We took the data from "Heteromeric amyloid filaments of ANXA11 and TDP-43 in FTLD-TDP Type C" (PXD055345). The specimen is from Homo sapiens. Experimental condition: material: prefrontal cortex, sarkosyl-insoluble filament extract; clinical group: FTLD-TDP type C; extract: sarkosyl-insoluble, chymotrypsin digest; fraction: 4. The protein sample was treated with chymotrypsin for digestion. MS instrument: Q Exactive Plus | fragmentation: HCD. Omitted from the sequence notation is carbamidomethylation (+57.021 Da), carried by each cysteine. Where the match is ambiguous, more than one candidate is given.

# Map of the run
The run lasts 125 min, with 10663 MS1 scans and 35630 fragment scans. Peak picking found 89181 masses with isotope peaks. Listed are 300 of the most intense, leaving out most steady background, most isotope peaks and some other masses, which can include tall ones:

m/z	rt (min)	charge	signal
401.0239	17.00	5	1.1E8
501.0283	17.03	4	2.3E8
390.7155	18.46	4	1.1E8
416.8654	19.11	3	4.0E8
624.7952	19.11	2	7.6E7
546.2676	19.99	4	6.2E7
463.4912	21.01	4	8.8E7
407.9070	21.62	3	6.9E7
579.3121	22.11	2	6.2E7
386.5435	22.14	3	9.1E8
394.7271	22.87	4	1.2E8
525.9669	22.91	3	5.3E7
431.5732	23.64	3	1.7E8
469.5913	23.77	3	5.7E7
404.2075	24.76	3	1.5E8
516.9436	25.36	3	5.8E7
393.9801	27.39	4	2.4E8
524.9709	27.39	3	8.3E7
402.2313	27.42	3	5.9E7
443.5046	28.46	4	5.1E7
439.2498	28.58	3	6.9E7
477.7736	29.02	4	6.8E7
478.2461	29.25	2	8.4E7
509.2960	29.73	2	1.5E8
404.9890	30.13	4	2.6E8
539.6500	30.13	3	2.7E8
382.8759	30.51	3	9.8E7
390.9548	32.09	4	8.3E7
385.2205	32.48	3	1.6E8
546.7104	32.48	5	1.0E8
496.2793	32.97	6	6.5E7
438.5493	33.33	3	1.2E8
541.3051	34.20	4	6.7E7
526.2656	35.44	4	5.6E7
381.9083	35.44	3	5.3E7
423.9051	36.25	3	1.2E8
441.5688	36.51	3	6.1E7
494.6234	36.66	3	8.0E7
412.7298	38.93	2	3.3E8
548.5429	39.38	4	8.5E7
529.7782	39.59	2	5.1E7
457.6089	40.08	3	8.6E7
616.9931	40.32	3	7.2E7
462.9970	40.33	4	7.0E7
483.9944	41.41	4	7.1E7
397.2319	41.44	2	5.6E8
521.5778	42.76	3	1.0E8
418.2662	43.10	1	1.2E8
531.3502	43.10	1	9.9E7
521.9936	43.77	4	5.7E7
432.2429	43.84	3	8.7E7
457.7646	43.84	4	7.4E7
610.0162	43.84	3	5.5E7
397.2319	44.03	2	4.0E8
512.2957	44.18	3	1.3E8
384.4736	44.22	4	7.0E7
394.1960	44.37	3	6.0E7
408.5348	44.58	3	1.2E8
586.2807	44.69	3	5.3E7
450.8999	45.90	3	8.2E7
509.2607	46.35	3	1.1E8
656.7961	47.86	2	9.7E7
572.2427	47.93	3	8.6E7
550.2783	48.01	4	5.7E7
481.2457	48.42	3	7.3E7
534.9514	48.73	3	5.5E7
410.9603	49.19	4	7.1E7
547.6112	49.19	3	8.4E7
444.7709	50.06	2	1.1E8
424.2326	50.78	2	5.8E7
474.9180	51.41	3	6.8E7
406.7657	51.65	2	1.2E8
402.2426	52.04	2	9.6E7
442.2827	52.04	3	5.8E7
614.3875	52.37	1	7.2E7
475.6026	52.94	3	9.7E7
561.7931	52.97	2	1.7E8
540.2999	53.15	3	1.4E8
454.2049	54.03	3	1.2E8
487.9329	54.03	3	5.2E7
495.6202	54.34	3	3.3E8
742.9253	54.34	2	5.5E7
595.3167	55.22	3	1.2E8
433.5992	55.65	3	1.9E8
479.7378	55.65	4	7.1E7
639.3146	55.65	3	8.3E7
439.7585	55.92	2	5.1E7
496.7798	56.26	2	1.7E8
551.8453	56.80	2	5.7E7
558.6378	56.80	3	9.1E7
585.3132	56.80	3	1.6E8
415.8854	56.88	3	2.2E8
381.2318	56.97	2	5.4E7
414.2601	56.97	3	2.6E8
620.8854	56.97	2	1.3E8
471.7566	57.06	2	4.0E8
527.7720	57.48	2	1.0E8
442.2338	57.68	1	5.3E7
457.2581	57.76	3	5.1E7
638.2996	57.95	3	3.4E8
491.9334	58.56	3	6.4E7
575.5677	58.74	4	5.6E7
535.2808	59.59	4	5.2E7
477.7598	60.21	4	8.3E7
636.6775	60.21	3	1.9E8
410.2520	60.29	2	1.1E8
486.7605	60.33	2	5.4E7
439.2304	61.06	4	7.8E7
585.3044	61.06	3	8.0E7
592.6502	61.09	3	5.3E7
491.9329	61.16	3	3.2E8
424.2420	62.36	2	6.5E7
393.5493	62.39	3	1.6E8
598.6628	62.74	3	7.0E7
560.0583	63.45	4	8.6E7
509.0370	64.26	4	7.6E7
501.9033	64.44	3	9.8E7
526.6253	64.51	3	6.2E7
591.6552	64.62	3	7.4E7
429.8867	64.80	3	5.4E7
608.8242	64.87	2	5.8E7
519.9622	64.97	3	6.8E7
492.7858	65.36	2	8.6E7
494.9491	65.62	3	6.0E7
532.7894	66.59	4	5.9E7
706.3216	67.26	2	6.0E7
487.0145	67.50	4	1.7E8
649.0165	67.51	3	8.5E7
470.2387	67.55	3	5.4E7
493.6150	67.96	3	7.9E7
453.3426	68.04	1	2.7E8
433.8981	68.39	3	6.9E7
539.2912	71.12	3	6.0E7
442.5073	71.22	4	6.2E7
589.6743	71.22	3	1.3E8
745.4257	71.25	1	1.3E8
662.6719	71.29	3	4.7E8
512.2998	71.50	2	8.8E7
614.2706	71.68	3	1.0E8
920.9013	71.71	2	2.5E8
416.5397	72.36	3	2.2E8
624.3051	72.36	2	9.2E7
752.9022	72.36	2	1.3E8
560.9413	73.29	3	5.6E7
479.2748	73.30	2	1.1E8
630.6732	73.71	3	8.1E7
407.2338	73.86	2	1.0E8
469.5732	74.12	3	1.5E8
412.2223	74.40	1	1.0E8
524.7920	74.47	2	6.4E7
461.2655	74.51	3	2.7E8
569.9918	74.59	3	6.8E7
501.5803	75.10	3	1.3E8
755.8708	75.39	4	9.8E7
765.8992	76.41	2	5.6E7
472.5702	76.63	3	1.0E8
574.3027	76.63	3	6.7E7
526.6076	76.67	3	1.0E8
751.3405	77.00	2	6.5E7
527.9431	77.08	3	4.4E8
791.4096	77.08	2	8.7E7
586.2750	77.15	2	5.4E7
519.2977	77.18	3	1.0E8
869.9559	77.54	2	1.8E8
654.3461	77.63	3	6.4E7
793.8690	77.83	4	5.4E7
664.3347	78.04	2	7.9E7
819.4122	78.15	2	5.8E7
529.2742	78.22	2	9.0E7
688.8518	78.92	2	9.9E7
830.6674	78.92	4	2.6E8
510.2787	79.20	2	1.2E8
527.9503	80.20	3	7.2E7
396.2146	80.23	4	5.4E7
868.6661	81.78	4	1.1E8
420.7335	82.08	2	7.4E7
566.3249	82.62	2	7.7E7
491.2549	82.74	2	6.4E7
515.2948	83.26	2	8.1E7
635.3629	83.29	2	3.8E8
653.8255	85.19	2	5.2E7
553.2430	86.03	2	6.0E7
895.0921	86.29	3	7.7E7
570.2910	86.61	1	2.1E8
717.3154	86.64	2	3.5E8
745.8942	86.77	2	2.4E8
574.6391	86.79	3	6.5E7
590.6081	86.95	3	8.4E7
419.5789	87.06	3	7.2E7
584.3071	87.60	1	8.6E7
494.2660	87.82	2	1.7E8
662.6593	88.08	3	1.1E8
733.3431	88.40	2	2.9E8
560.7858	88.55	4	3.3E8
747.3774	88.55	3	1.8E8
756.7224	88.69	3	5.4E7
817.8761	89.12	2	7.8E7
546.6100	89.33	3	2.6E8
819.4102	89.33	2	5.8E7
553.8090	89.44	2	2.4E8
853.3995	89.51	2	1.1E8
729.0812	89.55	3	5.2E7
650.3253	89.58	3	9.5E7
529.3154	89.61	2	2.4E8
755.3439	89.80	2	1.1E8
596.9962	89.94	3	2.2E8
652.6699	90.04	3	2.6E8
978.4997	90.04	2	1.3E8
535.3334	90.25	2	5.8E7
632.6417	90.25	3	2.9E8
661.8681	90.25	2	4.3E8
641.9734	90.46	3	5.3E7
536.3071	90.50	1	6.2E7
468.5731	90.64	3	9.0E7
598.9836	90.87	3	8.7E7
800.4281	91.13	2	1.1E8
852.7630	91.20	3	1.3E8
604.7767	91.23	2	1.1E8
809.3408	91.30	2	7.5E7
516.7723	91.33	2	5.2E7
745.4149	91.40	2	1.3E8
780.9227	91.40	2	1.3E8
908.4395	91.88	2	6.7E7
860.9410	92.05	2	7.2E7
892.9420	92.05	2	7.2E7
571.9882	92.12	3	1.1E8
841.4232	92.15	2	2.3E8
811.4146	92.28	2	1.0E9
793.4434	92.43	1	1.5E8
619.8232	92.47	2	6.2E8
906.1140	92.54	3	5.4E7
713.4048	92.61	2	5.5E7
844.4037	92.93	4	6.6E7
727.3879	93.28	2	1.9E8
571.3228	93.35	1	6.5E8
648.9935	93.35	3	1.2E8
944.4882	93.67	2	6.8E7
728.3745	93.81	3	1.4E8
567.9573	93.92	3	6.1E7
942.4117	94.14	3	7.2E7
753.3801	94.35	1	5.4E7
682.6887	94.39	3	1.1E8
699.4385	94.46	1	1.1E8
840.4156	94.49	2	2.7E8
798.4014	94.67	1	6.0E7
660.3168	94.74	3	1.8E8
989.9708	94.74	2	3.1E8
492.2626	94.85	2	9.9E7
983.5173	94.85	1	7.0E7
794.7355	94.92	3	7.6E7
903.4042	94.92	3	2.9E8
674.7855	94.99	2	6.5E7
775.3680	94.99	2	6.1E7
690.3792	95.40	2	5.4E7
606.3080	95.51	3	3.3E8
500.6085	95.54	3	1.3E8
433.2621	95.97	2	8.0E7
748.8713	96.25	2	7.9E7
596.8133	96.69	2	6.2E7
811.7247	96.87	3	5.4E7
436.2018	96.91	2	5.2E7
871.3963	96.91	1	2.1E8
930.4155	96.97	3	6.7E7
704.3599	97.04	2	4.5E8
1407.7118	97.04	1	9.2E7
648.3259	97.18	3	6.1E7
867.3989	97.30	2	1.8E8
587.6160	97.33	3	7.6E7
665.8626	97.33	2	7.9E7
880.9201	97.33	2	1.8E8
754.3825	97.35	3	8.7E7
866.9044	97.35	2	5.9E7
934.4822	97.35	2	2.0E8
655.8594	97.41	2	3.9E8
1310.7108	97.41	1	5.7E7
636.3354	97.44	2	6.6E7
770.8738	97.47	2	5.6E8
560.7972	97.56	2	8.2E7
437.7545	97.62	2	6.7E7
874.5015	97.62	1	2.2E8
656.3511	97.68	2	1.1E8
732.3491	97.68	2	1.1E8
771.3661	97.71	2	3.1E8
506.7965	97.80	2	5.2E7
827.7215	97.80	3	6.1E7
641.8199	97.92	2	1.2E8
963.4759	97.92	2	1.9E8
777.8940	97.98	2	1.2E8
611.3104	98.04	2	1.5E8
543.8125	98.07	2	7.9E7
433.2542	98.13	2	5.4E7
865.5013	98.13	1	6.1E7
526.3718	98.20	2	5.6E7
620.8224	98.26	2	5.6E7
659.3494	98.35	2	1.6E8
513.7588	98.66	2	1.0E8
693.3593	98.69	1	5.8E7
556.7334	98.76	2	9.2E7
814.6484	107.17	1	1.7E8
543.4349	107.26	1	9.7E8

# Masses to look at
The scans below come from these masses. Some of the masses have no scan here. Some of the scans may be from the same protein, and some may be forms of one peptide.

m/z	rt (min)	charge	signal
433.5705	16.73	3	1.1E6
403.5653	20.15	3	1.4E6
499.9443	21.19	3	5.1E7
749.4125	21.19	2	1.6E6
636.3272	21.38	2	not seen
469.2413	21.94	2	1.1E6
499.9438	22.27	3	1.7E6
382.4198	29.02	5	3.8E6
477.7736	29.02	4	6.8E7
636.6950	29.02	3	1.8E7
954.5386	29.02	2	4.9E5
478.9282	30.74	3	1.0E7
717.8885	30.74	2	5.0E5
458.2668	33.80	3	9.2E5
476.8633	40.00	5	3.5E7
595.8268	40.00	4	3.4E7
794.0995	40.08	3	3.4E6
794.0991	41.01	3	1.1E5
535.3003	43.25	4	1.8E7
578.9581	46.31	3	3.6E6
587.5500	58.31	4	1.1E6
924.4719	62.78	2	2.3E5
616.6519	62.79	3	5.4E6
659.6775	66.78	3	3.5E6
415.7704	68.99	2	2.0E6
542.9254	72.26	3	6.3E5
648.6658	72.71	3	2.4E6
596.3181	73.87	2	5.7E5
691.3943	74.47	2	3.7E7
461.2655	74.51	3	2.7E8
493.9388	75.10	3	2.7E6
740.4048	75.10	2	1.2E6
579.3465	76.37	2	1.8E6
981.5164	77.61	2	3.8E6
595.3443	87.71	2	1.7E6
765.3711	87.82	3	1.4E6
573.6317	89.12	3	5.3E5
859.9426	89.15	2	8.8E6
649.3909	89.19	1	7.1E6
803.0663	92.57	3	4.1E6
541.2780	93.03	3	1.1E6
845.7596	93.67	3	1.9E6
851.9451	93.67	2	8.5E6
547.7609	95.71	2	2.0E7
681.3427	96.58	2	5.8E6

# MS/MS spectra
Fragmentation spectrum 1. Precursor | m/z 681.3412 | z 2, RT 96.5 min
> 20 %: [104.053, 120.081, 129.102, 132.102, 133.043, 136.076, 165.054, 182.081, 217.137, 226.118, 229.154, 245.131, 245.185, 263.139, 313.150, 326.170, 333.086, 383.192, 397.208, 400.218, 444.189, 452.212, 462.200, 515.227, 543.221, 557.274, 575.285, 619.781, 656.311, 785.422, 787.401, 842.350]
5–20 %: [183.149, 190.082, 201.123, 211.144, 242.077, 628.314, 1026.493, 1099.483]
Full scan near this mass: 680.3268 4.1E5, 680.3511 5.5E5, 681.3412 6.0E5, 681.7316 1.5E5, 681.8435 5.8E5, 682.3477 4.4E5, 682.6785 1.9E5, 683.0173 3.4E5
Sequences that fit:
* MITGTAPLDGCIL [90%]
Annotation: Imm-M 104.053, y1 132.102, Imm-C(cam) 133.043, a2 217.137, b2 245.131, y2 245.185, int(PLD) 326.170, int(DGC) 333.086, int(PLDG) 383.192, int(APLD) 397.208, int(PLDGC) 543.221, b6-H2O 557.274, b6 575.285, b8 785.422, y7 787.401, b11-H2O 1099.483

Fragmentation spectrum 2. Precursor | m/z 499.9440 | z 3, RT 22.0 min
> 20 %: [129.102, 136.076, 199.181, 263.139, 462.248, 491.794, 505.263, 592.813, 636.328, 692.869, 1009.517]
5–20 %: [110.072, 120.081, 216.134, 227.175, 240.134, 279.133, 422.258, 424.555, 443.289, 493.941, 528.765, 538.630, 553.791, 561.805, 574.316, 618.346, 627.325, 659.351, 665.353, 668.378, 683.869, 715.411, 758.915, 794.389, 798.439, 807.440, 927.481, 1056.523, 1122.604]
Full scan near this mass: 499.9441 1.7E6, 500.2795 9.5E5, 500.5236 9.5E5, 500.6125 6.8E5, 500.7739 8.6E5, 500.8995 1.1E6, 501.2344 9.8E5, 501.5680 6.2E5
Sequences that fit:
* ILSKEEGGRHKPF [99%]
Annotation: Imm-H 110.072, Imm-F 120.081, a2 199.181, int(SK) 216.134, b2 227.175, y2 263.139, y11³⁺ 424.555, y12³⁺ 462.248, prec-H2O³⁺ 493.941, y9²⁺ 528.765, y10²⁺ 592.813, b11²⁺ 618.346, y11-H2O²⁺ 627.325, y11²⁺ 636.328, y12-H2O²⁺ 683.869, y12²⁺ 692.869, y7 798.439, y8 927.481, y9 1056.523

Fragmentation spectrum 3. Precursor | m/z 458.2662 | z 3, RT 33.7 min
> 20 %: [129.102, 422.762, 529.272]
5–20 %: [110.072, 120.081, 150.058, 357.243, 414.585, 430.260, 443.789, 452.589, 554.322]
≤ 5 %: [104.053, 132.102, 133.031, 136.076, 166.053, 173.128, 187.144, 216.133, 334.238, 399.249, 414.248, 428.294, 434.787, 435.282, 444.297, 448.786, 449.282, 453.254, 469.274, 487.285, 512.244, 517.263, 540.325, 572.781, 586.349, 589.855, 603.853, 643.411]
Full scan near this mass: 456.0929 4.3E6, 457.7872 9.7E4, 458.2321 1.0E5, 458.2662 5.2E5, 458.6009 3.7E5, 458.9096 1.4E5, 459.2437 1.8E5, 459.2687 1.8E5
Sequences that fit:
* KREDLRRGLVM [85%]
Annotation: Imm-M 104.053, y1 150.058, b3 414.248, y7²⁺ 422.762, prec-NH3³⁺ 452.589, b7-NH3²⁺ 469.274, b4-NH3 512.244, b4 529.272, b9-NH3²⁺ 554.322, b10-NH3²⁺ 603.853

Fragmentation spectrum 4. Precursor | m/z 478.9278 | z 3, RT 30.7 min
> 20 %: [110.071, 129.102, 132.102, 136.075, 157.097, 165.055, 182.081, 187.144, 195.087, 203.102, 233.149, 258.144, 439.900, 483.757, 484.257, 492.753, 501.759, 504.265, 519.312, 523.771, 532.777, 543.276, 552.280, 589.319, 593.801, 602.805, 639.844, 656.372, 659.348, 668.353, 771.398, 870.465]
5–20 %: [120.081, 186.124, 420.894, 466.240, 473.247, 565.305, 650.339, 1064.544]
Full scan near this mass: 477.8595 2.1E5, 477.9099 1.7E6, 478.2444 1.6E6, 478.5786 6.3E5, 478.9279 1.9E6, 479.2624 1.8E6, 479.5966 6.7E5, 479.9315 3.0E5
Sequences that fit:
* VGTIGHVDHGKTTL [99%]
Annotation: Imm-H 110.071, a2 129.102, y1 132.102, b2 157.097, int(GK) 186.124, int(GH) 195.087, int(TT) 203.102, y2 233.149, b3 258.144, prec-NH3³⁺ 473.247, y9²⁺ 504.265, y5 519.312, y10-H2O²⁺ 523.771, y10²⁺ 532.777, b6 565.305, y11²⁺ 589.319, y12²⁺ 639.844, y6 656.372, y13-H2O²⁺ 659.348, y13²⁺ 668.353, y7 771.398, y8 870.465, y10 1064.544

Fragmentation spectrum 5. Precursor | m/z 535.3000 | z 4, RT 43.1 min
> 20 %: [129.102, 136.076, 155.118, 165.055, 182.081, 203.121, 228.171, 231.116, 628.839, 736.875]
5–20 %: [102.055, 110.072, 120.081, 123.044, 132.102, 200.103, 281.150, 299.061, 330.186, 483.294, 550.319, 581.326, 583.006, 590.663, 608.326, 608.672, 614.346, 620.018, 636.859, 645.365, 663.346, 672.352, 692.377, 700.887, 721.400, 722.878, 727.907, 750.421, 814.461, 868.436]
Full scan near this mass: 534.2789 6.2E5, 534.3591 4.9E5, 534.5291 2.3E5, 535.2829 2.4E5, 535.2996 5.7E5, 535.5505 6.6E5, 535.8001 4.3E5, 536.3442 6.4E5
Sequences that fit:
* VMVKPGSIKPHQKVEAQVY [60%]
Annotation: Imm-E 102.055, Imm-H 110.072, Imm-Y 136.076, y1 182.081, a2 203.121, b2 231.116, y2 281.150, b3 330.186, int(PGSIK) 483.294, b17³⁺ 620.018

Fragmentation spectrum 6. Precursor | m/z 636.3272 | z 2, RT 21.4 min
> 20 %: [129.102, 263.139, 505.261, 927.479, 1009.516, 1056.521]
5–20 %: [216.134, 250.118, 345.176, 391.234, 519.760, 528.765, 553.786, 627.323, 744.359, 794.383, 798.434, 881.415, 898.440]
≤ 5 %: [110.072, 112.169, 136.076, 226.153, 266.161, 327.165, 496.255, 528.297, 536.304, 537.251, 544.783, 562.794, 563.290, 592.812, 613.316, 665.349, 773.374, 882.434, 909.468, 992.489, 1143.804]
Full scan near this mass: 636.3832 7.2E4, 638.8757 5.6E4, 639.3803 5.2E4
Against scan 2, this peptide measures about 226.17 Da lighter. The peaks in common include that scan's y2, y7, y8, y9, y9²⁺ and y10²⁺. Shifted by that mass, divided by the ion's charge: that scan's b11²⁺ to 505.261 (b9²⁺ here).
Sequences that fit:
* SKEEGGRHKPF [99%]
Annotation: Imm-H 110.072, b2 216.134, int(KP) 226.153, y2 263.139, int(HK) 266.161, b3-H2O 327.165, b3 345.176, y3 391.234, b9-H2O²⁺ 496.255, b9²⁺ 505.261, y9-H2O²⁺ 519.760, y4 528.297, y9²⁺ 528.765, b10-H2O²⁺ 544.783, b10²⁺ 553.786, y10²⁺ 592.812, prec-H2O²⁺ 627.323, b7 744.359, y7 798.434, b8 881.415, y8-H2O 909.468, y8 927.479, b9-NH3 992.489, b9 1009.516, y9 1056.521

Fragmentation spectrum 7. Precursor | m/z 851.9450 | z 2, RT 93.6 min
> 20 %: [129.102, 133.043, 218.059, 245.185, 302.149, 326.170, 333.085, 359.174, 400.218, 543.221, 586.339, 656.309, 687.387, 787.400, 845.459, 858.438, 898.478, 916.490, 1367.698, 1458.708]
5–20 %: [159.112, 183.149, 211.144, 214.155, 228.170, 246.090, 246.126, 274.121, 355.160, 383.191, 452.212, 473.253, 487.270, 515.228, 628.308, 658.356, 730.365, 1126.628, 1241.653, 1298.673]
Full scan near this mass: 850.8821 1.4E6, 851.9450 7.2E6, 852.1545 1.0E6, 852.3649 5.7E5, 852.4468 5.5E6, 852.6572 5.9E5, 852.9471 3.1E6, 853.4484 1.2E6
Against scan 1, the neutral mass is about 341.21 Da heavier. Shared peaks include that scan's y2 and y7. Moved by the same mass: that scan's b2 to 586.339 (b5 here), b6 to 916.490 (b9 here), b8 to 1126.628 (b11 here).
Sequences that fit:
* VKNMITGTAPLDGCIL [98%]
Annotation: Imm-C(cam) 133.043, b2-NH3 211.144, int(GC) 218.059, b2 228.170, y2 245.185, int(NM) 246.090, int(CI-CO) 246.126, int(CI) 274.121, int(PLD) 326.170, int(DGC) 333.085, int(NMI) 359.174, int(PLDG) 383.191, b4 473.253, int(KNMI) 487.270, int(PLDGC) 543.221, b5 586.339, int(PLDGCI) 656.309, b6 687.387, y7 787.400, b8 845.459, y8 858.438, b9-H2O 898.478, b9 916.490, b11 1126.628, b12 1241.653, b13 1298.673, b14 1458.708

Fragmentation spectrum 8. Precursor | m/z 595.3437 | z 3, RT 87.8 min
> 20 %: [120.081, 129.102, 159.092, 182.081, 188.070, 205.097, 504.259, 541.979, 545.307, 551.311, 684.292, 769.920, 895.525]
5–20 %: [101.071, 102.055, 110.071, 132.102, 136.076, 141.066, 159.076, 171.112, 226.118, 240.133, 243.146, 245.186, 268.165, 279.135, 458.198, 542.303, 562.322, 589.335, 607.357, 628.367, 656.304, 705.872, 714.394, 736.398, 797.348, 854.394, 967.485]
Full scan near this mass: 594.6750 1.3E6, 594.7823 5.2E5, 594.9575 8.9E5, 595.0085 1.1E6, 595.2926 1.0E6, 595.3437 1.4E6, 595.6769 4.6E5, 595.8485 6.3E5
Sequences that fit:
* EGRDPELGLKSVQKLL selected as M+2 [90%]
Annotation: Imm-Q 101.071, a1 102.055, y1 132.102, a2 159.076, y2 245.186, b4 458.198, b6 684.292, b8 854.394, b9 967.485

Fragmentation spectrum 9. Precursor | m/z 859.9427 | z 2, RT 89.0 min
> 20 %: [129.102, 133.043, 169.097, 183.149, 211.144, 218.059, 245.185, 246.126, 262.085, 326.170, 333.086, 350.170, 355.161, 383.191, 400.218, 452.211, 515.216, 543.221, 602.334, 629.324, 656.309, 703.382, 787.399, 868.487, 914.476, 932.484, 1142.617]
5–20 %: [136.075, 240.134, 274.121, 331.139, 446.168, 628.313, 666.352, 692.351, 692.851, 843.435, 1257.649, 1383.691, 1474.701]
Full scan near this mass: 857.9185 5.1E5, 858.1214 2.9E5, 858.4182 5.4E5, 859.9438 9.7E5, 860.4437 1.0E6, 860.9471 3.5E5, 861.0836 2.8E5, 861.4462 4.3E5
Relative to scan 7, the neutral mass is about 16.00 Da heavier. Shared peaks include scan 7's y2 and y7. Moved by the same mass: scan 7's b5 to 602.334, b6 to 703.382, b9 to 932.484, b11 to 1142.617, b12 to 1257.649.
Sequences that fit:
* VKNM(ox)ITGTAPLDGCIL [90%]
Annotation: Imm-C(cam) 133.043, b2-NH3 211.144, y2 245.185, int(PLD) 326.170, int(DGC) 333.086, int(PLDG) 383.191, int(LDGC) 446.168, int(PLDGC) 543.221, b5 602.334, b12²⁺ 629.324, int(PLDGCI) 656.309, b6 703.382, y7 787.399, b8-H2O 843.435, b9-CH4SO 868.487, b9-H2O 914.476, b9 932.484, b11 1142.617, b12 1257.649, b14 1474.701

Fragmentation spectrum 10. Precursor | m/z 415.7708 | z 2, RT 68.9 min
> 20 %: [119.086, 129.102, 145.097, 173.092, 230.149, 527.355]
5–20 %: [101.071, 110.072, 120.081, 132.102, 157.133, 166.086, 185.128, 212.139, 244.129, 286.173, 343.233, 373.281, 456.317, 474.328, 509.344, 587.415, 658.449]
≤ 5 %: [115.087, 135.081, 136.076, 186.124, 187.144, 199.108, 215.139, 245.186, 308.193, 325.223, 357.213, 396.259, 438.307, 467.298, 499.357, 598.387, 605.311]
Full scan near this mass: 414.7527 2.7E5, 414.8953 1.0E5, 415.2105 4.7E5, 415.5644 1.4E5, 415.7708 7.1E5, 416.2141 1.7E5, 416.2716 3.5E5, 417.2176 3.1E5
Sequences that fit:
* TAAITKIL [99%]
Annotation: y1 132.102, a2 145.097, int(AI-CO) 157.133, b2 173.092, int(AI) 185.128, int(IT-CO) 187.144, int(TK-H2O) 212.139, int(IT) 215.139, int(TK) 230.149, b3 244.129, y2 245.186, int(AIT) 286.173, int(ITK-H2O) 325.223, int(ITK) 343.233, b4 357.213, y3 373.281, y4-H2O 456.317, y4 474.328, y5 587.415, y6 658.449

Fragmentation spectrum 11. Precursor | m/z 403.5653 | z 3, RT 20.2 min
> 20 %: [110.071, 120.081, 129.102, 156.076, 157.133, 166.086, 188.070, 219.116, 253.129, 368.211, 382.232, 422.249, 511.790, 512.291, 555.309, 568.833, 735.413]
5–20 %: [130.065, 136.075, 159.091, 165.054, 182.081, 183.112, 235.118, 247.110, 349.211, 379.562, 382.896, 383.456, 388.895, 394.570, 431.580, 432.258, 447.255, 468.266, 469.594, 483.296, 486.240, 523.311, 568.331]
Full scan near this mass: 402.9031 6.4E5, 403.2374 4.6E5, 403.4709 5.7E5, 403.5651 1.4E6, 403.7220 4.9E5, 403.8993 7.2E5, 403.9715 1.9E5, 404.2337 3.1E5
Sequences that fit:
* VM(ox)VKPGSIKPH [99%]
Annotation: Imm-H 110.071, y1 156.076, b2-CH4SO 183.112, a2 219.116, y2-H2O 235.118, b2 247.110, y2 253.129, y7²⁺ 368.211, prec-CH4SO³⁺ 382.232, y8²⁺ 432.258, y10-CH4SO²⁺ 523.311, y10²⁺ 555.309, y7 735.413

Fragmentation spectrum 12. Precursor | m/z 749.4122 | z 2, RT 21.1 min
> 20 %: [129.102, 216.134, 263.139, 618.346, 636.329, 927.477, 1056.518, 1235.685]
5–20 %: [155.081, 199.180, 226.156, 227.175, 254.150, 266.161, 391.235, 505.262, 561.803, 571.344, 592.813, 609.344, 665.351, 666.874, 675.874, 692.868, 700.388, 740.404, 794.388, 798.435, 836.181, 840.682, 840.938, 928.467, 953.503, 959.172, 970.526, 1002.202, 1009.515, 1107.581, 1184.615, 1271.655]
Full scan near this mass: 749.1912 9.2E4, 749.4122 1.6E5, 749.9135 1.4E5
Same neutral mass as scan 2, at another charge. The peaks in common include scan 2's b11²⁺, y2, y7, y8, y9, y10²⁺, y11²⁺ and y12²⁺.
Sequences that fit:
* ILSKEEGGRHKPF [99%]
Annotation: a2 199.180, int(SK) 216.134, int(KP) 226.156, b2 227.175, y2 263.139, int(HK) 266.161, y3 391.235, b5 571.344, y10²⁺ 592.813, b11-H2O²⁺ 609.344, b11²⁺ 618.346, y11²⁺ 636.329, b12²⁺ 666.874, y12²⁺ 692.868, b6 700.388, prec-H2O²⁺ 740.404, y7 798.435, y8 927.477, b9-NH3 953.503, b9 970.526, y9 1056.518, b10 1107.581, y10 1184.615, b11 1235.685, y11 1271.655

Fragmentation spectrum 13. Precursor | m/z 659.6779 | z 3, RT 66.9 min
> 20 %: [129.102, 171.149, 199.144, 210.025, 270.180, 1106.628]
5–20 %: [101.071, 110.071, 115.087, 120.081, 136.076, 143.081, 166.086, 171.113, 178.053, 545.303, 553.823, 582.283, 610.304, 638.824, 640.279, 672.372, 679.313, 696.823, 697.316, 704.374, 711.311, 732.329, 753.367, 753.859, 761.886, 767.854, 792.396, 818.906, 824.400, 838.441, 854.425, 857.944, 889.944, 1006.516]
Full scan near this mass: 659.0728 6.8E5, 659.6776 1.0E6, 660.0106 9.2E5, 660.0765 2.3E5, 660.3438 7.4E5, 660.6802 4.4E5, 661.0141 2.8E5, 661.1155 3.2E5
Sequences that fit:
* VVAANDGPM(ox)PQTREHLLL [90%]
Annotation: Imm-Q 101.071, Imm-H 110.071, int(AA-CO) 115.087, int(AA) 143.081, int(VA) 171.113, a2 171.149, b2 199.144, b3 270.180, y9-NH3²⁺ 545.303, y9²⁺ 553.823, y12-CH4SO²⁺ 672.372, y12²⁺ 704.374, y13-NH3²⁺ 753.367, y13²⁺ 761.886, y14²⁺ 818.906, y15²⁺ 854.425, y16-CH4SO²⁺ 857.944, y16²⁺ 889.944, y9 1106.628

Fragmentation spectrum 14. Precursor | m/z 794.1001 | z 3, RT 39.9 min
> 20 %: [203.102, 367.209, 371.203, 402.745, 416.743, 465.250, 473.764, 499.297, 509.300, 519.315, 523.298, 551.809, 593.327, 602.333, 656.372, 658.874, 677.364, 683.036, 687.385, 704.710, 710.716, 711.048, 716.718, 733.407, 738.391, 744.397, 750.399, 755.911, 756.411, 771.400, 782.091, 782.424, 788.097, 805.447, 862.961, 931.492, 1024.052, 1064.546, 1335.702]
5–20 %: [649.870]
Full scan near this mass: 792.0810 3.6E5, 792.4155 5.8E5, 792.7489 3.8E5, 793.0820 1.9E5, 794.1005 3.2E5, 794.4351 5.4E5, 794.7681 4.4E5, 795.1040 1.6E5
Relative to scan 4, this peptide measures about 945.52 Da heavier. The peaks in common include scan 4's y5, y6, y7 and y10.
Sequences that fit:
* VRDKPHVNVGTIGHVDHGKTTL [99%]
Annotation: int(TT) 203.102, b6²⁺ 367.209, b3 371.203, b7²⁺ 416.743, b8-NH3²⁺ 465.250, b8²⁺ 473.764, b4 499.297, y5 519.315, b9²⁺ 523.298, b10²⁺ 551.809, b11-H2O²⁺ 593.327, b11²⁺ 602.333, b12-H2O²⁺ 649.870, y6 656.372, b12²⁺ 658.874, b13²⁺ 687.385, b6 733.407, b14²⁺ 755.911, b14²⁺ M+1 756.411, y7 771.400, prec-H2O³⁺ 788.097, b15²⁺ 805.447, b16²⁺ 862.961, b17²⁺ 931.492, b19²⁺ 1024.052, y10 1064.546, y13 1335.702

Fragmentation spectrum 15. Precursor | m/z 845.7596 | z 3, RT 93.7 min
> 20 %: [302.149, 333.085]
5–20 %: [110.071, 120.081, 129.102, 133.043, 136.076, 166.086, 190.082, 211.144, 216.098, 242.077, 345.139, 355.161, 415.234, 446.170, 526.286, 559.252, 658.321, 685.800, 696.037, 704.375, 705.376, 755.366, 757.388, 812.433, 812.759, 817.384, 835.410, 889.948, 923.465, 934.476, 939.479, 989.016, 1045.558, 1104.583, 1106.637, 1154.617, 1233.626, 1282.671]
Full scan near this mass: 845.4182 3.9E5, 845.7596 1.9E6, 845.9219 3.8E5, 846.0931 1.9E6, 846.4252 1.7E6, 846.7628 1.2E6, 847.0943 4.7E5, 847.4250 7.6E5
Compared with scan 13, this peptide measures about 558.25 Da heavier. The peaks in common include scan 13's y9, y12²⁺ and y16²⁺. Shifted by that mass: that scan's b2 to 757.388 (b7 here).
Sequences that fit:
* DGCILVVAANDGPM(ox)PQTREHLLL [90%]
Annotation: Imm-H 110.071, Imm-C(cam) 133.043, b3 333.085, b4 446.170, b5 559.252, b6 658.321, y12²⁺ 704.375, b7 757.388, y16²⁺ 889.948, y17²⁺ 939.479, y18²⁺ 989.016, y19²⁺ 1045.558, y9 1106.637

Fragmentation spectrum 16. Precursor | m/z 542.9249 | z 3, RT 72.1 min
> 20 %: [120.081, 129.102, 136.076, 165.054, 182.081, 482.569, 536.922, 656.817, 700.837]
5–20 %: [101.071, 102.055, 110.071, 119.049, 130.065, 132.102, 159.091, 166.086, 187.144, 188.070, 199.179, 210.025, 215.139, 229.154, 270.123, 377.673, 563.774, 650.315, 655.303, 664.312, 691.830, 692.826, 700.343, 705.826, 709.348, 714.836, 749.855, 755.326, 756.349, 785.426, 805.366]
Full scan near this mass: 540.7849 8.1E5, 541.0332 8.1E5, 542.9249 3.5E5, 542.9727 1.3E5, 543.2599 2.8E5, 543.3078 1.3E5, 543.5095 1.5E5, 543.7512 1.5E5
Sequences that fit:
* QWWRDVTRESTY [99%]
Annotation: a1 101.071, Imm-E 102.055, Imm-Y 136.076, Imm-W 159.091, y1 182.081, b5-H2O²⁺ 377.673, prec-H2O³⁺ 536.922, y9²⁺ 563.774, y5 655.303, y10²⁺ 656.817, b10-NH3²⁺ 664.312, b11-NH3²⁺ 714.836, y11²⁺ 749.855, b5-NH3 755.326, y6 756.349

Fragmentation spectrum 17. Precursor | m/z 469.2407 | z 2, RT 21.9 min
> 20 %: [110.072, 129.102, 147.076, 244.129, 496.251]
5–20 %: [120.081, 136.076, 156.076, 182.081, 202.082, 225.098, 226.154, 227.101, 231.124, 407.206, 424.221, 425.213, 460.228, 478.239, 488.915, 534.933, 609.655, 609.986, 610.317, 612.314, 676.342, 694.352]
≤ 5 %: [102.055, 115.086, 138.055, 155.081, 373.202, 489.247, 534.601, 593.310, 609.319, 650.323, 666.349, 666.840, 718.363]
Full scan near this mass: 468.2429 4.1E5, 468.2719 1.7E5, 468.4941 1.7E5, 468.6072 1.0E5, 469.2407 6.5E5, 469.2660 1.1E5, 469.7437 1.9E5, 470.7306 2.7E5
Sequences that fit:
* HSSLAPTPQ [75%]
* QPQAAPTPGA [25%]
The fragments do not clearly separate these candidates.
Annotation (top candidate): Imm-H 110.072, y1 147.076, b2 225.098, y2-NH3 227.101, y2 244.129, b4-H2O 407.206, y4-H2O 424.221, b4 425.213, b5-H2O 478.239, b5 496.251, b6 593.310, y6-NH3 609.319, b7-H2O 676.342, b7 694.352

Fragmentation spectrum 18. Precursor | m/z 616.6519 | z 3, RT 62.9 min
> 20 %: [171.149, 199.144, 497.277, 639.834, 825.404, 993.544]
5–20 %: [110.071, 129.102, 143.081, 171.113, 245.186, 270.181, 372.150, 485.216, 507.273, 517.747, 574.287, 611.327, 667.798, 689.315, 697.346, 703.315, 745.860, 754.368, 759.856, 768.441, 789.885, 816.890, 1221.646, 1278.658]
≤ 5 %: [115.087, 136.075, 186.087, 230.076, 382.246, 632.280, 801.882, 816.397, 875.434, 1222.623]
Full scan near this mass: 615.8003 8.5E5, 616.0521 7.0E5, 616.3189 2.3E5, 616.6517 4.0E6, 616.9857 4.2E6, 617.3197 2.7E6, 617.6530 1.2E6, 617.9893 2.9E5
Compared with scan 13, this peptide measures about 129.08 Da lighter. Shared peaks include that scan's b2 and b3. Shifted by that mass, divided by the ion's charge: that scan's y12²⁺ to 639.834 (y11²⁺ here), y13²⁺ to 697.346 (y12²⁺ here), y14²⁺ to 754.368 (y13²⁺ here), y15²⁺ to 789.885 (y14²⁺ here), y16²⁺ to 825.404 (y15²⁺ here).
Sequences that fit:
* VVAANDGPMPQTREHLL [99%]
Annotation: Imm-H 110.071, int(AA-CO) 115.087, int(AA) 143.081, int(VA) 171.113, a2 171.149, int(AN) 186.087, b2 199.144, int(ND) 230.076, y2 245.186, b3 270.181, int(AAND) 372.150, y3 382.246, y8²⁺ 497.277, y10²⁺ 611.327, y11²⁺ 639.834, y12²⁺ 697.346, y13-NH3²⁺ 745.860, y13²⁺ 754.368, y6 768.441, y14²⁺ 789.885, y15-H2O²⁺ 816.397, y15-NH3²⁺ 816.890, y15²⁺ 825.404, y8 993.544, y10 1221.646, y11 1278.658

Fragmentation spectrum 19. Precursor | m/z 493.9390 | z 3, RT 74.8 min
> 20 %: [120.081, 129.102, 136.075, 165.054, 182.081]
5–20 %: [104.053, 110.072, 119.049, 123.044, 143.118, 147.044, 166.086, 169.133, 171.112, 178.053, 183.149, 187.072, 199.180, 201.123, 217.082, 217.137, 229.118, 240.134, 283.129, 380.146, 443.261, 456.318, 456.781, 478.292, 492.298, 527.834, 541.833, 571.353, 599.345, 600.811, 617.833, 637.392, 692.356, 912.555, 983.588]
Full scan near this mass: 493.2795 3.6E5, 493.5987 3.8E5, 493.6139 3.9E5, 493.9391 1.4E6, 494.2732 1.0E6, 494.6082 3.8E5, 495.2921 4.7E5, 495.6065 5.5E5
Sequences that fit:
* KSVQKLLDAVDTY [99%]
Annotation: Imm-Y 136.075, int(AV-CO) 143.118, int(AV) 171.112, y1 182.081, int(DA) 187.072, int(LD-CO) 201.123, int(DT) 217.082, int(LD) 229.118, y2 283.129, y3-H2O 380.146, b4 443.261, b8²⁺ 456.781, b9²⁺ 492.298, b10²⁺ 541.833, b5 571.353, b11²⁺ 599.345, b8 912.555, b9 983.588

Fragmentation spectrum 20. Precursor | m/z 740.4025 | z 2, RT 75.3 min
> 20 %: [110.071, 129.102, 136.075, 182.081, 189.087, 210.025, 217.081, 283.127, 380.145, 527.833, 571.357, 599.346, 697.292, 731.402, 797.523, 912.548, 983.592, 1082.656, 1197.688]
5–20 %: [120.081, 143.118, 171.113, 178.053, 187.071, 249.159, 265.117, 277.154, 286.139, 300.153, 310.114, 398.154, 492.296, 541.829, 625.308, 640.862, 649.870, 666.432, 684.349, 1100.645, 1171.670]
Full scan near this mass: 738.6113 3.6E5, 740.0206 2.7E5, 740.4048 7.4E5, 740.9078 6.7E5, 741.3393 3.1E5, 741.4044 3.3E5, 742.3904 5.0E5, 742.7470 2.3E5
The same neutral mass as scan 19, at another charge and at about the same time. Shared peaks include that scan's b5, b8, b9, b9²⁺, b10²⁺, b11²⁺, y1 and y2.
Sequences that fit:
* KSVQKLLDAVDTY [99%]
Annotation: Imm-Y 136.075, int(AV-CO) 143.118, int(AV) 171.113, y1 182.081, int(DA) 187.071, int(DT-CO) 189.087, int(DT) 217.081, y2-H2O 265.117, y2 283.127, int(DAV) 286.139, int(LDA) 300.153, y3-H2O 380.145, y3 398.154, b9²⁺ 492.296, b10²⁺ 541.829, b5 571.357, b11²⁺ 599.346, b12-H2O²⁺ 640.862, b12²⁺ 649.870, b6-H2O 666.432, prec-H2O²⁺ 731.402, b7 797.523, b8 912.548, b9 983.592, b10 1082.656, b11 1197.688

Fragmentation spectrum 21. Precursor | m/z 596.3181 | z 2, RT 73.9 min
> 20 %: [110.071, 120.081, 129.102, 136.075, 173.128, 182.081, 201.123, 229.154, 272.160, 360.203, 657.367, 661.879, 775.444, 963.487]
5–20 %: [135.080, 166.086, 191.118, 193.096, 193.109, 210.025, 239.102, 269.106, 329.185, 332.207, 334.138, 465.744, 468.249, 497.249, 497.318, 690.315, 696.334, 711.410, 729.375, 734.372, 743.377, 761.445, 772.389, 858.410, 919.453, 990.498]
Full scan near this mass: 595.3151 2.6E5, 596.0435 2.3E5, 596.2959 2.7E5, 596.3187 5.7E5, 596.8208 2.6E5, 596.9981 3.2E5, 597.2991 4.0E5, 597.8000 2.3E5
Sequences that fit:
* HMVKPSPWPL [40%]
Annotation: Imm-H 110.071, y2 229.154, b2 269.106, b8 963.487

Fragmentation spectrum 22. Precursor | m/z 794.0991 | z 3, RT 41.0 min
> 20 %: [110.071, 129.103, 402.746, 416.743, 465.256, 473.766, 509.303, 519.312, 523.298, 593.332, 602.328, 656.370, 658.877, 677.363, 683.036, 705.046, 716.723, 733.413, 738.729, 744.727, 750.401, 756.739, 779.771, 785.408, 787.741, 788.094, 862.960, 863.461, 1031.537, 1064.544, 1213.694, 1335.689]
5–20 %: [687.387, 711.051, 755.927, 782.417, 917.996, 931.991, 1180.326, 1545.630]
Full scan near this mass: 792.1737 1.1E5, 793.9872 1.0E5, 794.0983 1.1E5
Same precursor as scan 14. The peaks in common include that scan's b12²⁺, b13²⁺, b14²⁺, b16²⁺, y5, y6, y10 and y13.
Sequences that fit:
* VRDKPHVNVGTIGHVDHGKTTL [90%]
Annotation: Imm-H 110.071, b7²⁺ 416.743, b8-NH3²⁺ 465.256, b8²⁺ 473.766, y5 519.312, b9²⁺ 523.298, b11-H2O²⁺ 593.332, b11²⁺ 602.328, y6 656.370, b12²⁺ 658.877, b13²⁺ 687.387, b6 733.413, b14²⁺ 755.927, prec-H2O³⁺ 788.094, b16²⁺ 862.960, b16²⁺ M+1 863.461, y10 1064.544, y13 1335.689

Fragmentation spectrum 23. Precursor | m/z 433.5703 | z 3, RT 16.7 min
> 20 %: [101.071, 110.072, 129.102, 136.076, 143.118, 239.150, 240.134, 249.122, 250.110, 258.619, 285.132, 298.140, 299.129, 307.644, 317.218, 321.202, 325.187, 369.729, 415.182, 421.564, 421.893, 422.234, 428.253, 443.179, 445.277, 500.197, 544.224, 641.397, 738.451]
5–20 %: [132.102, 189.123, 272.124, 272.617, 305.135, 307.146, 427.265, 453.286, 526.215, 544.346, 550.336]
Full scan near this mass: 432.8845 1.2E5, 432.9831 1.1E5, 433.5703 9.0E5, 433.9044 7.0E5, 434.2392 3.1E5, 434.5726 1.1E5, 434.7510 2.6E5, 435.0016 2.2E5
Sequences that fit:
* QGHHTPPVQKGL [99%]
Annotation: a1 101.071, Imm-H 110.072, y1 132.102, y2 189.123, b5-H2O²⁺ 272.124, b5-NH3²⁺ 272.617, b3-H2O 305.135, y3 317.218, y6²⁺ 321.202, int(PVQ) 325.187, y7²⁺ 369.729, y4-H2O 427.265, y4-NH3 428.253, b4-NH3 443.179, y4 445.277, b5-NH3 544.224, y5 544.346, int(PPVQK) 550.336, y6 641.397, y7 738.451

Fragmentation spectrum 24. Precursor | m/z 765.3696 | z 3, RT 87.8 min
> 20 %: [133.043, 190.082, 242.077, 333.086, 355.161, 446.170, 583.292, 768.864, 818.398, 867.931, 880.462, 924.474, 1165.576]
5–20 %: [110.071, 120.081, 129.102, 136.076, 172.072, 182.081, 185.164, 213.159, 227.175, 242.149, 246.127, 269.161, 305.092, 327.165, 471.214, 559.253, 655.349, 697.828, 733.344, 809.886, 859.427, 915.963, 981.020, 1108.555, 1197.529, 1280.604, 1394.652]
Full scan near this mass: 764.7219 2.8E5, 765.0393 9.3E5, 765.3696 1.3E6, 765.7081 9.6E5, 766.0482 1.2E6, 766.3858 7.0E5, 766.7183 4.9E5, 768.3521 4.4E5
Sequences that fit:
* DGCILVVAANDGPMPQTREHL selected as M+1 [90%]
Annotation: Imm-H 110.071, Imm-C(cam) 133.043, int(LV-CO) 185.164, int(LV) 213.159, int(IL) 227.175, int(VAA) 242.149, y2 269.161, a3 305.092, int(PQT) 327.165, b3 333.086, b4 446.170, b5 559.253, y10²⁺ 583.292, y5 655.349, y12²⁺ 697.828, y13²⁺ 733.344, y14²⁺ 768.864, y15-NH3²⁺ 809.886, y15²⁺ 818.398, y16-NH3²⁺ 859.427, y16²⁺ 867.931, y7 880.462, y17-NH3²⁺ 915.963, y17²⁺ 924.474, y18²⁺ 981.020, y9 1108.555, y10 1165.576, y11 1280.604, y12 1394.652

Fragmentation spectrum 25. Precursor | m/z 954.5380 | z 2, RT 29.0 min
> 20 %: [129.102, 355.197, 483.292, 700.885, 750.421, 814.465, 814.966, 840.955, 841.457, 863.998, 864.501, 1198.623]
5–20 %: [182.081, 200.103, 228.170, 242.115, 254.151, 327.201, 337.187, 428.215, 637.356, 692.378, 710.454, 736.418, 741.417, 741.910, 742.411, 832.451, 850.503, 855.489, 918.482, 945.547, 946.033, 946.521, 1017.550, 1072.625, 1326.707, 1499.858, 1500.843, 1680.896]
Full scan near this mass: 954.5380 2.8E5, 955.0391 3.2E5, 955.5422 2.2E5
Sequences that fit:
* VKPGSIKPHQKVEAQVY [90%]
Annotation: y1 182.081, b2 228.170, int(PGS) 242.115, int(PGSI) 355.197, int(VEAQ) 428.215, int(PGSIK) 483.292, b7 710.454, b15²⁺ 814.465, b15²⁺ M+1 814.966, y15²⁺ 840.955, y15²⁺ M+1 841.457, b16-NH3²⁺ 855.489, b16²⁺ 863.998, b16²⁺ M+1 864.501, b10 1072.625, y10 1198.623, y11 1326.707, b14 1499.858, y15 1680.896

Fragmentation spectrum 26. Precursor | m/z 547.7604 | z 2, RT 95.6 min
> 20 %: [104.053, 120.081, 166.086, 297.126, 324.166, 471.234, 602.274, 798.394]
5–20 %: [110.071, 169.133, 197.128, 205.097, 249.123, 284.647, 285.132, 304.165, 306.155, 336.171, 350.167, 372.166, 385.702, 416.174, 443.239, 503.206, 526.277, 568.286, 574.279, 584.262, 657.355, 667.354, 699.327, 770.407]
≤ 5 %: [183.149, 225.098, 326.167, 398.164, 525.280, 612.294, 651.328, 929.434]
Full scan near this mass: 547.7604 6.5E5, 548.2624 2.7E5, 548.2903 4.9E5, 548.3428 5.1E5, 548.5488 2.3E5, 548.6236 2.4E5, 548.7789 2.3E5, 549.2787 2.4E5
Sequences that fit:
* VSHFMPVMF [99%]
Annotation: Imm-M 104.053, Imm-H 110.071, Imm-F 120.081, y1 166.086, int(PV-CO) 169.133, int(PV) 197.128, int(SH) 225.098, int(HF) 285.132, y2 297.126, b3-H2O 306.155, b3 324.166, b6²⁺ 350.167, int(SHF) 372.166, int(HFM) 416.174, a4 443.239, b4 471.234, int(SHFM) 503.206, a5 574.279, b5-H2O 584.262, b5 602.274, b6 699.327, b7 798.394, b8 929.434

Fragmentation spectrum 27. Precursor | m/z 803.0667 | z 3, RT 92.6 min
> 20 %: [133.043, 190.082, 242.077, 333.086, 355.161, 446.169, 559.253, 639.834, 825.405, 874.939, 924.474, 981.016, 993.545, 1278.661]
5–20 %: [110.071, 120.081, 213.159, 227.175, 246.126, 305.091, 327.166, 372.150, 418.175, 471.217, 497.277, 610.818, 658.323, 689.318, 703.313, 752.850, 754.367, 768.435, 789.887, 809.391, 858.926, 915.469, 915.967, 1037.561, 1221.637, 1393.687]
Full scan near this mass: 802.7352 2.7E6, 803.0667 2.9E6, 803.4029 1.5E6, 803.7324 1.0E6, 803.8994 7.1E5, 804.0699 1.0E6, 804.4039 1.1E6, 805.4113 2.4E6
Sequences that fit:
* DGCILVVAANDGPMPQTREHLL selected as M+1 [99%]
Annotation: Imm-H 110.071, Imm-C(cam) 133.043, int(LV) 213.159, y2-H2O 227.175, a3 305.091, int(PQT) 327.166, b3 333.086, int(AAND) 372.150, a4 418.175, b4 446.169, y8²⁺ 497.277, b5 559.253, y11²⁺ 639.834, b6 658.323, y13²⁺ 754.367, y6 768.435, y14²⁺ 789.887, y15²⁺ 825.405, y16²⁺ 874.939, y17-H2O²⁺ 915.469, y17-NH3²⁺ 915.967, y17²⁺ 924.474, y18²⁺ 981.016, y8 993.545, y19²⁺ 1037.561, y10 1221.637, y11 1278.661, y12 1393.687

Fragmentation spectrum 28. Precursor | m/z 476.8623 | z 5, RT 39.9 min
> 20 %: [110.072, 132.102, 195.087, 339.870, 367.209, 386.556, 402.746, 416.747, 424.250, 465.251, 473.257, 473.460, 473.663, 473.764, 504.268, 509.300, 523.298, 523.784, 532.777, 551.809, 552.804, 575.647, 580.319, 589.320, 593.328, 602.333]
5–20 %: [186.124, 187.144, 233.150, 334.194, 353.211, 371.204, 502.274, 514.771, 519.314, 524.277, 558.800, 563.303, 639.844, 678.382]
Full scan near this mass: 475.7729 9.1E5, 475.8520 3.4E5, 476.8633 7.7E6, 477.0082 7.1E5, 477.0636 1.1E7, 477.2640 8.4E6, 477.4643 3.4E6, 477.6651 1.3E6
The same neutral mass as scan 22, in a different charge state. Recurring here: scan 22's b7²⁺, b8²⁺, b9²⁺, b11²⁺ and y5.
Sequences that fit:
* VRDKPHVNVGTIGHVDHGKTTL [99%]
Annotation: Imm-H 110.072, y1 132.102, int(GK) 186.124, int(GH) 195.087, y2 233.150, y3 334.194, b6²⁺ 367.209, b3 371.204, b7²⁺ 416.747, b8-NH3²⁺ 465.251, prec-H2O⁵⁺ 473.257, prec-NH3⁵⁺ 473.460, prec-NH3⁵⁺ M+1 473.663, b8²⁺ 473.764, y9²⁺ 504.268, y5 519.314, b9²⁺ 523.298, y10²⁺ 532.777, b10²⁺ 551.809, b16³⁺ 575.647, y11-H2O²⁺ 580.319, y11²⁺ 589.320, b11-H2O²⁺ 593.328, b11²⁺ 602.333, y12²⁺ 639.844, b13-H2O²⁺ 678.382

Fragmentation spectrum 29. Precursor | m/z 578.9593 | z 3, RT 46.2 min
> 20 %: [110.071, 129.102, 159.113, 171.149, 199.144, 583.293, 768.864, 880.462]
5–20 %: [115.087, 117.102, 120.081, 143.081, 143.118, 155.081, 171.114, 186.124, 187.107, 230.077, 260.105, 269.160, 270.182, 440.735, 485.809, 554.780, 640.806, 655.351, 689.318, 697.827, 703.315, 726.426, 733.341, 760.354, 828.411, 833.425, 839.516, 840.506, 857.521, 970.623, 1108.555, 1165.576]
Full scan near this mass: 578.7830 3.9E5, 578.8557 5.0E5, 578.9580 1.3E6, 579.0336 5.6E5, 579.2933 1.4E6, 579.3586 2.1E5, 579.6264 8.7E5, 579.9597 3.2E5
Relative to scan 18, this peptide measures about 113.08 Da lighter. Shared peaks include that scan's b2 and b3. Moved by the same mass, divided by the ion's charge: scan 18's y3 to 269.160 (y2 here), y6 to 655.351 (y5 here), y8 to 880.462 (y7 here), y8²⁺ to 440.735 (y7²⁺ here), y10 to 1108.555 (y9 here).
Sequences that fit:
* VVAANDGPMPQTREHL [99%]
Annotation: Imm-H 110.071, int(AA-CO) 115.087, int(AA) 143.081, int(VA-CO) 143.118, int(GP) 155.081, int(VA) 171.114, a2 171.149, b2 199.144, int(ND) 230.077, y2 269.160, b3 270.182, y7²⁺ 440.735, y9²⁺ 554.780, y10²⁺ 583.293, y11²⁺ 640.806, y5 655.351, y12-NH3²⁺ 689.318, y12²⁺ 697.827, y13²⁺ 733.341, y14-NH3²⁺ 760.354, y14²⁺ 768.864, y7 880.462, y9 1108.555, y10 1165.576

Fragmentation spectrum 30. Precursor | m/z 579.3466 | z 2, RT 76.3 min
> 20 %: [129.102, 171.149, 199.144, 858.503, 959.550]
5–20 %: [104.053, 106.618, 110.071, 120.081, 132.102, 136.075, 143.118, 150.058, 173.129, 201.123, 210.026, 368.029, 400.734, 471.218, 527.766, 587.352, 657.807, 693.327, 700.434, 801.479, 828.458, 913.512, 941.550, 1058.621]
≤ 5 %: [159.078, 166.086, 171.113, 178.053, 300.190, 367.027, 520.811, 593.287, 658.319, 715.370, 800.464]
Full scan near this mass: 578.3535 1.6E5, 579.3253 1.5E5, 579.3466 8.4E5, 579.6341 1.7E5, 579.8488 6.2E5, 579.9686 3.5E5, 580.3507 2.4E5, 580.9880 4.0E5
Sequences that fit:
* VVTGTLERGIL [99%]
Annotation: y1 132.102, int(GI-CO) 143.118, int(TG) 159.078, int(GI) 171.113, a2 171.149, int(VT-CO) 173.129, b2 199.144, int(VT) 201.123, b3 300.190, y10-H2O²⁺ 520.811, y5 587.352, y6 700.434, y7 801.479, y8 858.503, b9 913.512, y9 959.550, y10 1058.621

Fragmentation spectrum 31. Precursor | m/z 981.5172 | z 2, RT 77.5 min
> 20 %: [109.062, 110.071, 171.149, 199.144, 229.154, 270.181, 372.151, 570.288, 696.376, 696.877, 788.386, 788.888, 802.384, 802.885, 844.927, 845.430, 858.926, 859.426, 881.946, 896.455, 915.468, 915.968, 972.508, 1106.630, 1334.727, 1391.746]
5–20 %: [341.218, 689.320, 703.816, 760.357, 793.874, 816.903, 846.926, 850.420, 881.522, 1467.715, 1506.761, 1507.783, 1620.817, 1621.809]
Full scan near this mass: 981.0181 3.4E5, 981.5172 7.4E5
Sequences that fit:
* VVAANDGPMPQTREHLLL selected as M+1 [99%]
Annotation: Imm-H 110.071, a2 171.149, b2 199.144, b3 270.181, b4 341.218, int(AAND) 372.151, b6 570.288, y12²⁺ 696.376, y12²⁺ M+1 696.877, b15-NH3²⁺ 793.874, b15²⁺ 802.384, b15²⁺ M+1 802.885, b16-NH3²⁺ 850.420, b16²⁺ 858.926, b16²⁺ M+1 859.426, y7 881.522, y16²⁺ 881.946, b17²⁺ 915.468, b17²⁺ M+1 915.968, prec-NH3²⁺ 972.508, y9 1106.630, y11 1334.727, y12 1391.746, y13 1506.761, y14 1620.817, y14 M+1 1621.809

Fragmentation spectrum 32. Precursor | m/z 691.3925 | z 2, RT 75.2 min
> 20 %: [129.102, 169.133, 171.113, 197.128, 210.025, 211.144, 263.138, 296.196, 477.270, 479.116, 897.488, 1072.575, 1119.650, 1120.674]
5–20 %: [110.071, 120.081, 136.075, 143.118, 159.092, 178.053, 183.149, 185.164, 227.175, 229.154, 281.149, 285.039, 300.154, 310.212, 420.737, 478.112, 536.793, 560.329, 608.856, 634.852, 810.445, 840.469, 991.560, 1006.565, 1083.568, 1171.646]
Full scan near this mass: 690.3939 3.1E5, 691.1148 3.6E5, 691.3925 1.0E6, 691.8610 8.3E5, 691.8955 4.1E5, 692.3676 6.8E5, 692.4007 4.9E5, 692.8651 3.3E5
Sequences that fit:
* IPVPARDLEKPF [99%]
Annotation: Imm-F 120.081, a2 183.149, b2 211.144, y2 263.138, b3 310.212, y9²⁺ 536.793, b10²⁺ 560.329, b11²⁺ 608.856, y11²⁺ 634.852, b9 991.560, y9 1072.575, b10 1119.650, y10 1171.646

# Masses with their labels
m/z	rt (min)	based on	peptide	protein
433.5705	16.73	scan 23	QGHHTPPVQKGL	MT-CO3
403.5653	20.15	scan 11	VM(ox)VKPGSIKPH	TUFM
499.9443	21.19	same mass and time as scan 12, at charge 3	ILSKEEGGRHKPF	TUFM
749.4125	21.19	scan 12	ILSKEEGGRHKPF	TUFM
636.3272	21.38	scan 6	SKEEGGRHKPF	TUFM
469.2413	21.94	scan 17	HSSLAPTPQ (uncertain)	MT-CO3, if the peptide is right
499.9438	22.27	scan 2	ILSKEEGGRHKPF	TUFM
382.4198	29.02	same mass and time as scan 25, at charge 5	VKPGSIKPHQKVEAQVY	TUFM
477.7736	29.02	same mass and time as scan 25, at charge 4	VKPGSIKPHQKVEAQVY	TUFM
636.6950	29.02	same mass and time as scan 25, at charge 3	VKPGSIKPHQKVEAQVY	TUFM
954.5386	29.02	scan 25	VKPGSIKPHQKVEAQVY	TUFM
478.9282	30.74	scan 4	VGTIGHVDHGKTTL	TUFM
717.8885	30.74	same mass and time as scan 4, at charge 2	VGTIGHVDHGKTTL	TUFM
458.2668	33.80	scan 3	KREDLRRGLVM	TUFM
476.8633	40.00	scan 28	VRDKPHVNVGTIGHVDHGKTTL	TUFM
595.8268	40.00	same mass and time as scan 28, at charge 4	VRDKPHVNVGTIGHVDHGKTTL	TUFM
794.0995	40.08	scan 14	VRDKPHVNVGTIGHVDHGKTTL	TUFM
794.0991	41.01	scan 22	VRDKPHVNVGTIGHVDHGKTTL	TUFM
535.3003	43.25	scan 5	VMVKPGSIKPHQKVEAQVY (uncertain)	TUFM, if the peptide is right
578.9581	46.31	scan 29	VVAANDGPMPQTREHL	TUFM
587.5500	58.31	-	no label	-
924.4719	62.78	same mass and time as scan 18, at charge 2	VVAANDGPMPQTREHLL	TUFM
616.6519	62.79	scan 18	VVAANDGPMPQTREHLL	TUFM
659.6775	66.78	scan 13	VVAANDGPM(ox)PQTREHLLL	TUFM
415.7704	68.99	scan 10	TAAITKIL	TUFM
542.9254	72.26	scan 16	QWWRDVTRESTY	MT-CO3
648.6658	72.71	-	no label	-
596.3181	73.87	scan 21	HMVKPSPWPL (only a guess)	MT-CO3, if the peptide is right
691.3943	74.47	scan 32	IPVPARDLEKPF	TUFM
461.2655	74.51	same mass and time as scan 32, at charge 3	IPVPARDLEKPF	TUFM
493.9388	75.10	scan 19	KSVQKLLDAVDTY	TUFM
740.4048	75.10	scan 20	KSVQKLLDAVDTY	TUFM
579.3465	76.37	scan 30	VVTGTLERGIL	TUFM
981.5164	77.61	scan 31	VVAANDGPMPQTREHLLL selected as M+1	TUFM
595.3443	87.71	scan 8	EGRDPELGLKSVQKLL selected as M+2	TUFM
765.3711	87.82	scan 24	DGCILVVAANDGPMPQTREHL selected as M+1	TUFM
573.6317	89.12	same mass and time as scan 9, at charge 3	VKNM(ox)ITGTAPLDGCIL	TUFM
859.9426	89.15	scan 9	VKNM(ox)ITGTAPLDGCIL	TUFM
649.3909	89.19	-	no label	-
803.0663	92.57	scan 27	DGCILVVAANDGPMPQTREHLL selected as M+1	TUFM
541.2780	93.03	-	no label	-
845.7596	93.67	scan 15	DGCILVVAANDGPM(ox)PQTREHLLL	TUFM
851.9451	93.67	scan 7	VKNMITGTAPLDGCIL	TUFM
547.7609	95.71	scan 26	VSHFMPVMF	TUFM
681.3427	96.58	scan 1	MITGTAPLDGCIL	TUFM

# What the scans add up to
- Scans 1, 2, 3, 4, 6, 7, 8, 9, 10, 11, 12, 13, 14, 15, 18, 19, 20, 22, 24, 25, 26, 27, 28, 29, 30, 31 and 32: 21 peptides of Elongation factor Tu, mitochondrial (TUFM, P49411). These scans cover residues 55-84, 137-170, 228-261, 277-287 and 333-382 of its 455 residues. Scan 5 may belong here too.
- Scans 16 and 23: 2 peptides of Cytochrome c oxidase subunit 3 (MT-CO3, P00414). These scans cover residues 56-79 of its 261 residues. Scans 17 and 21 may belong here too.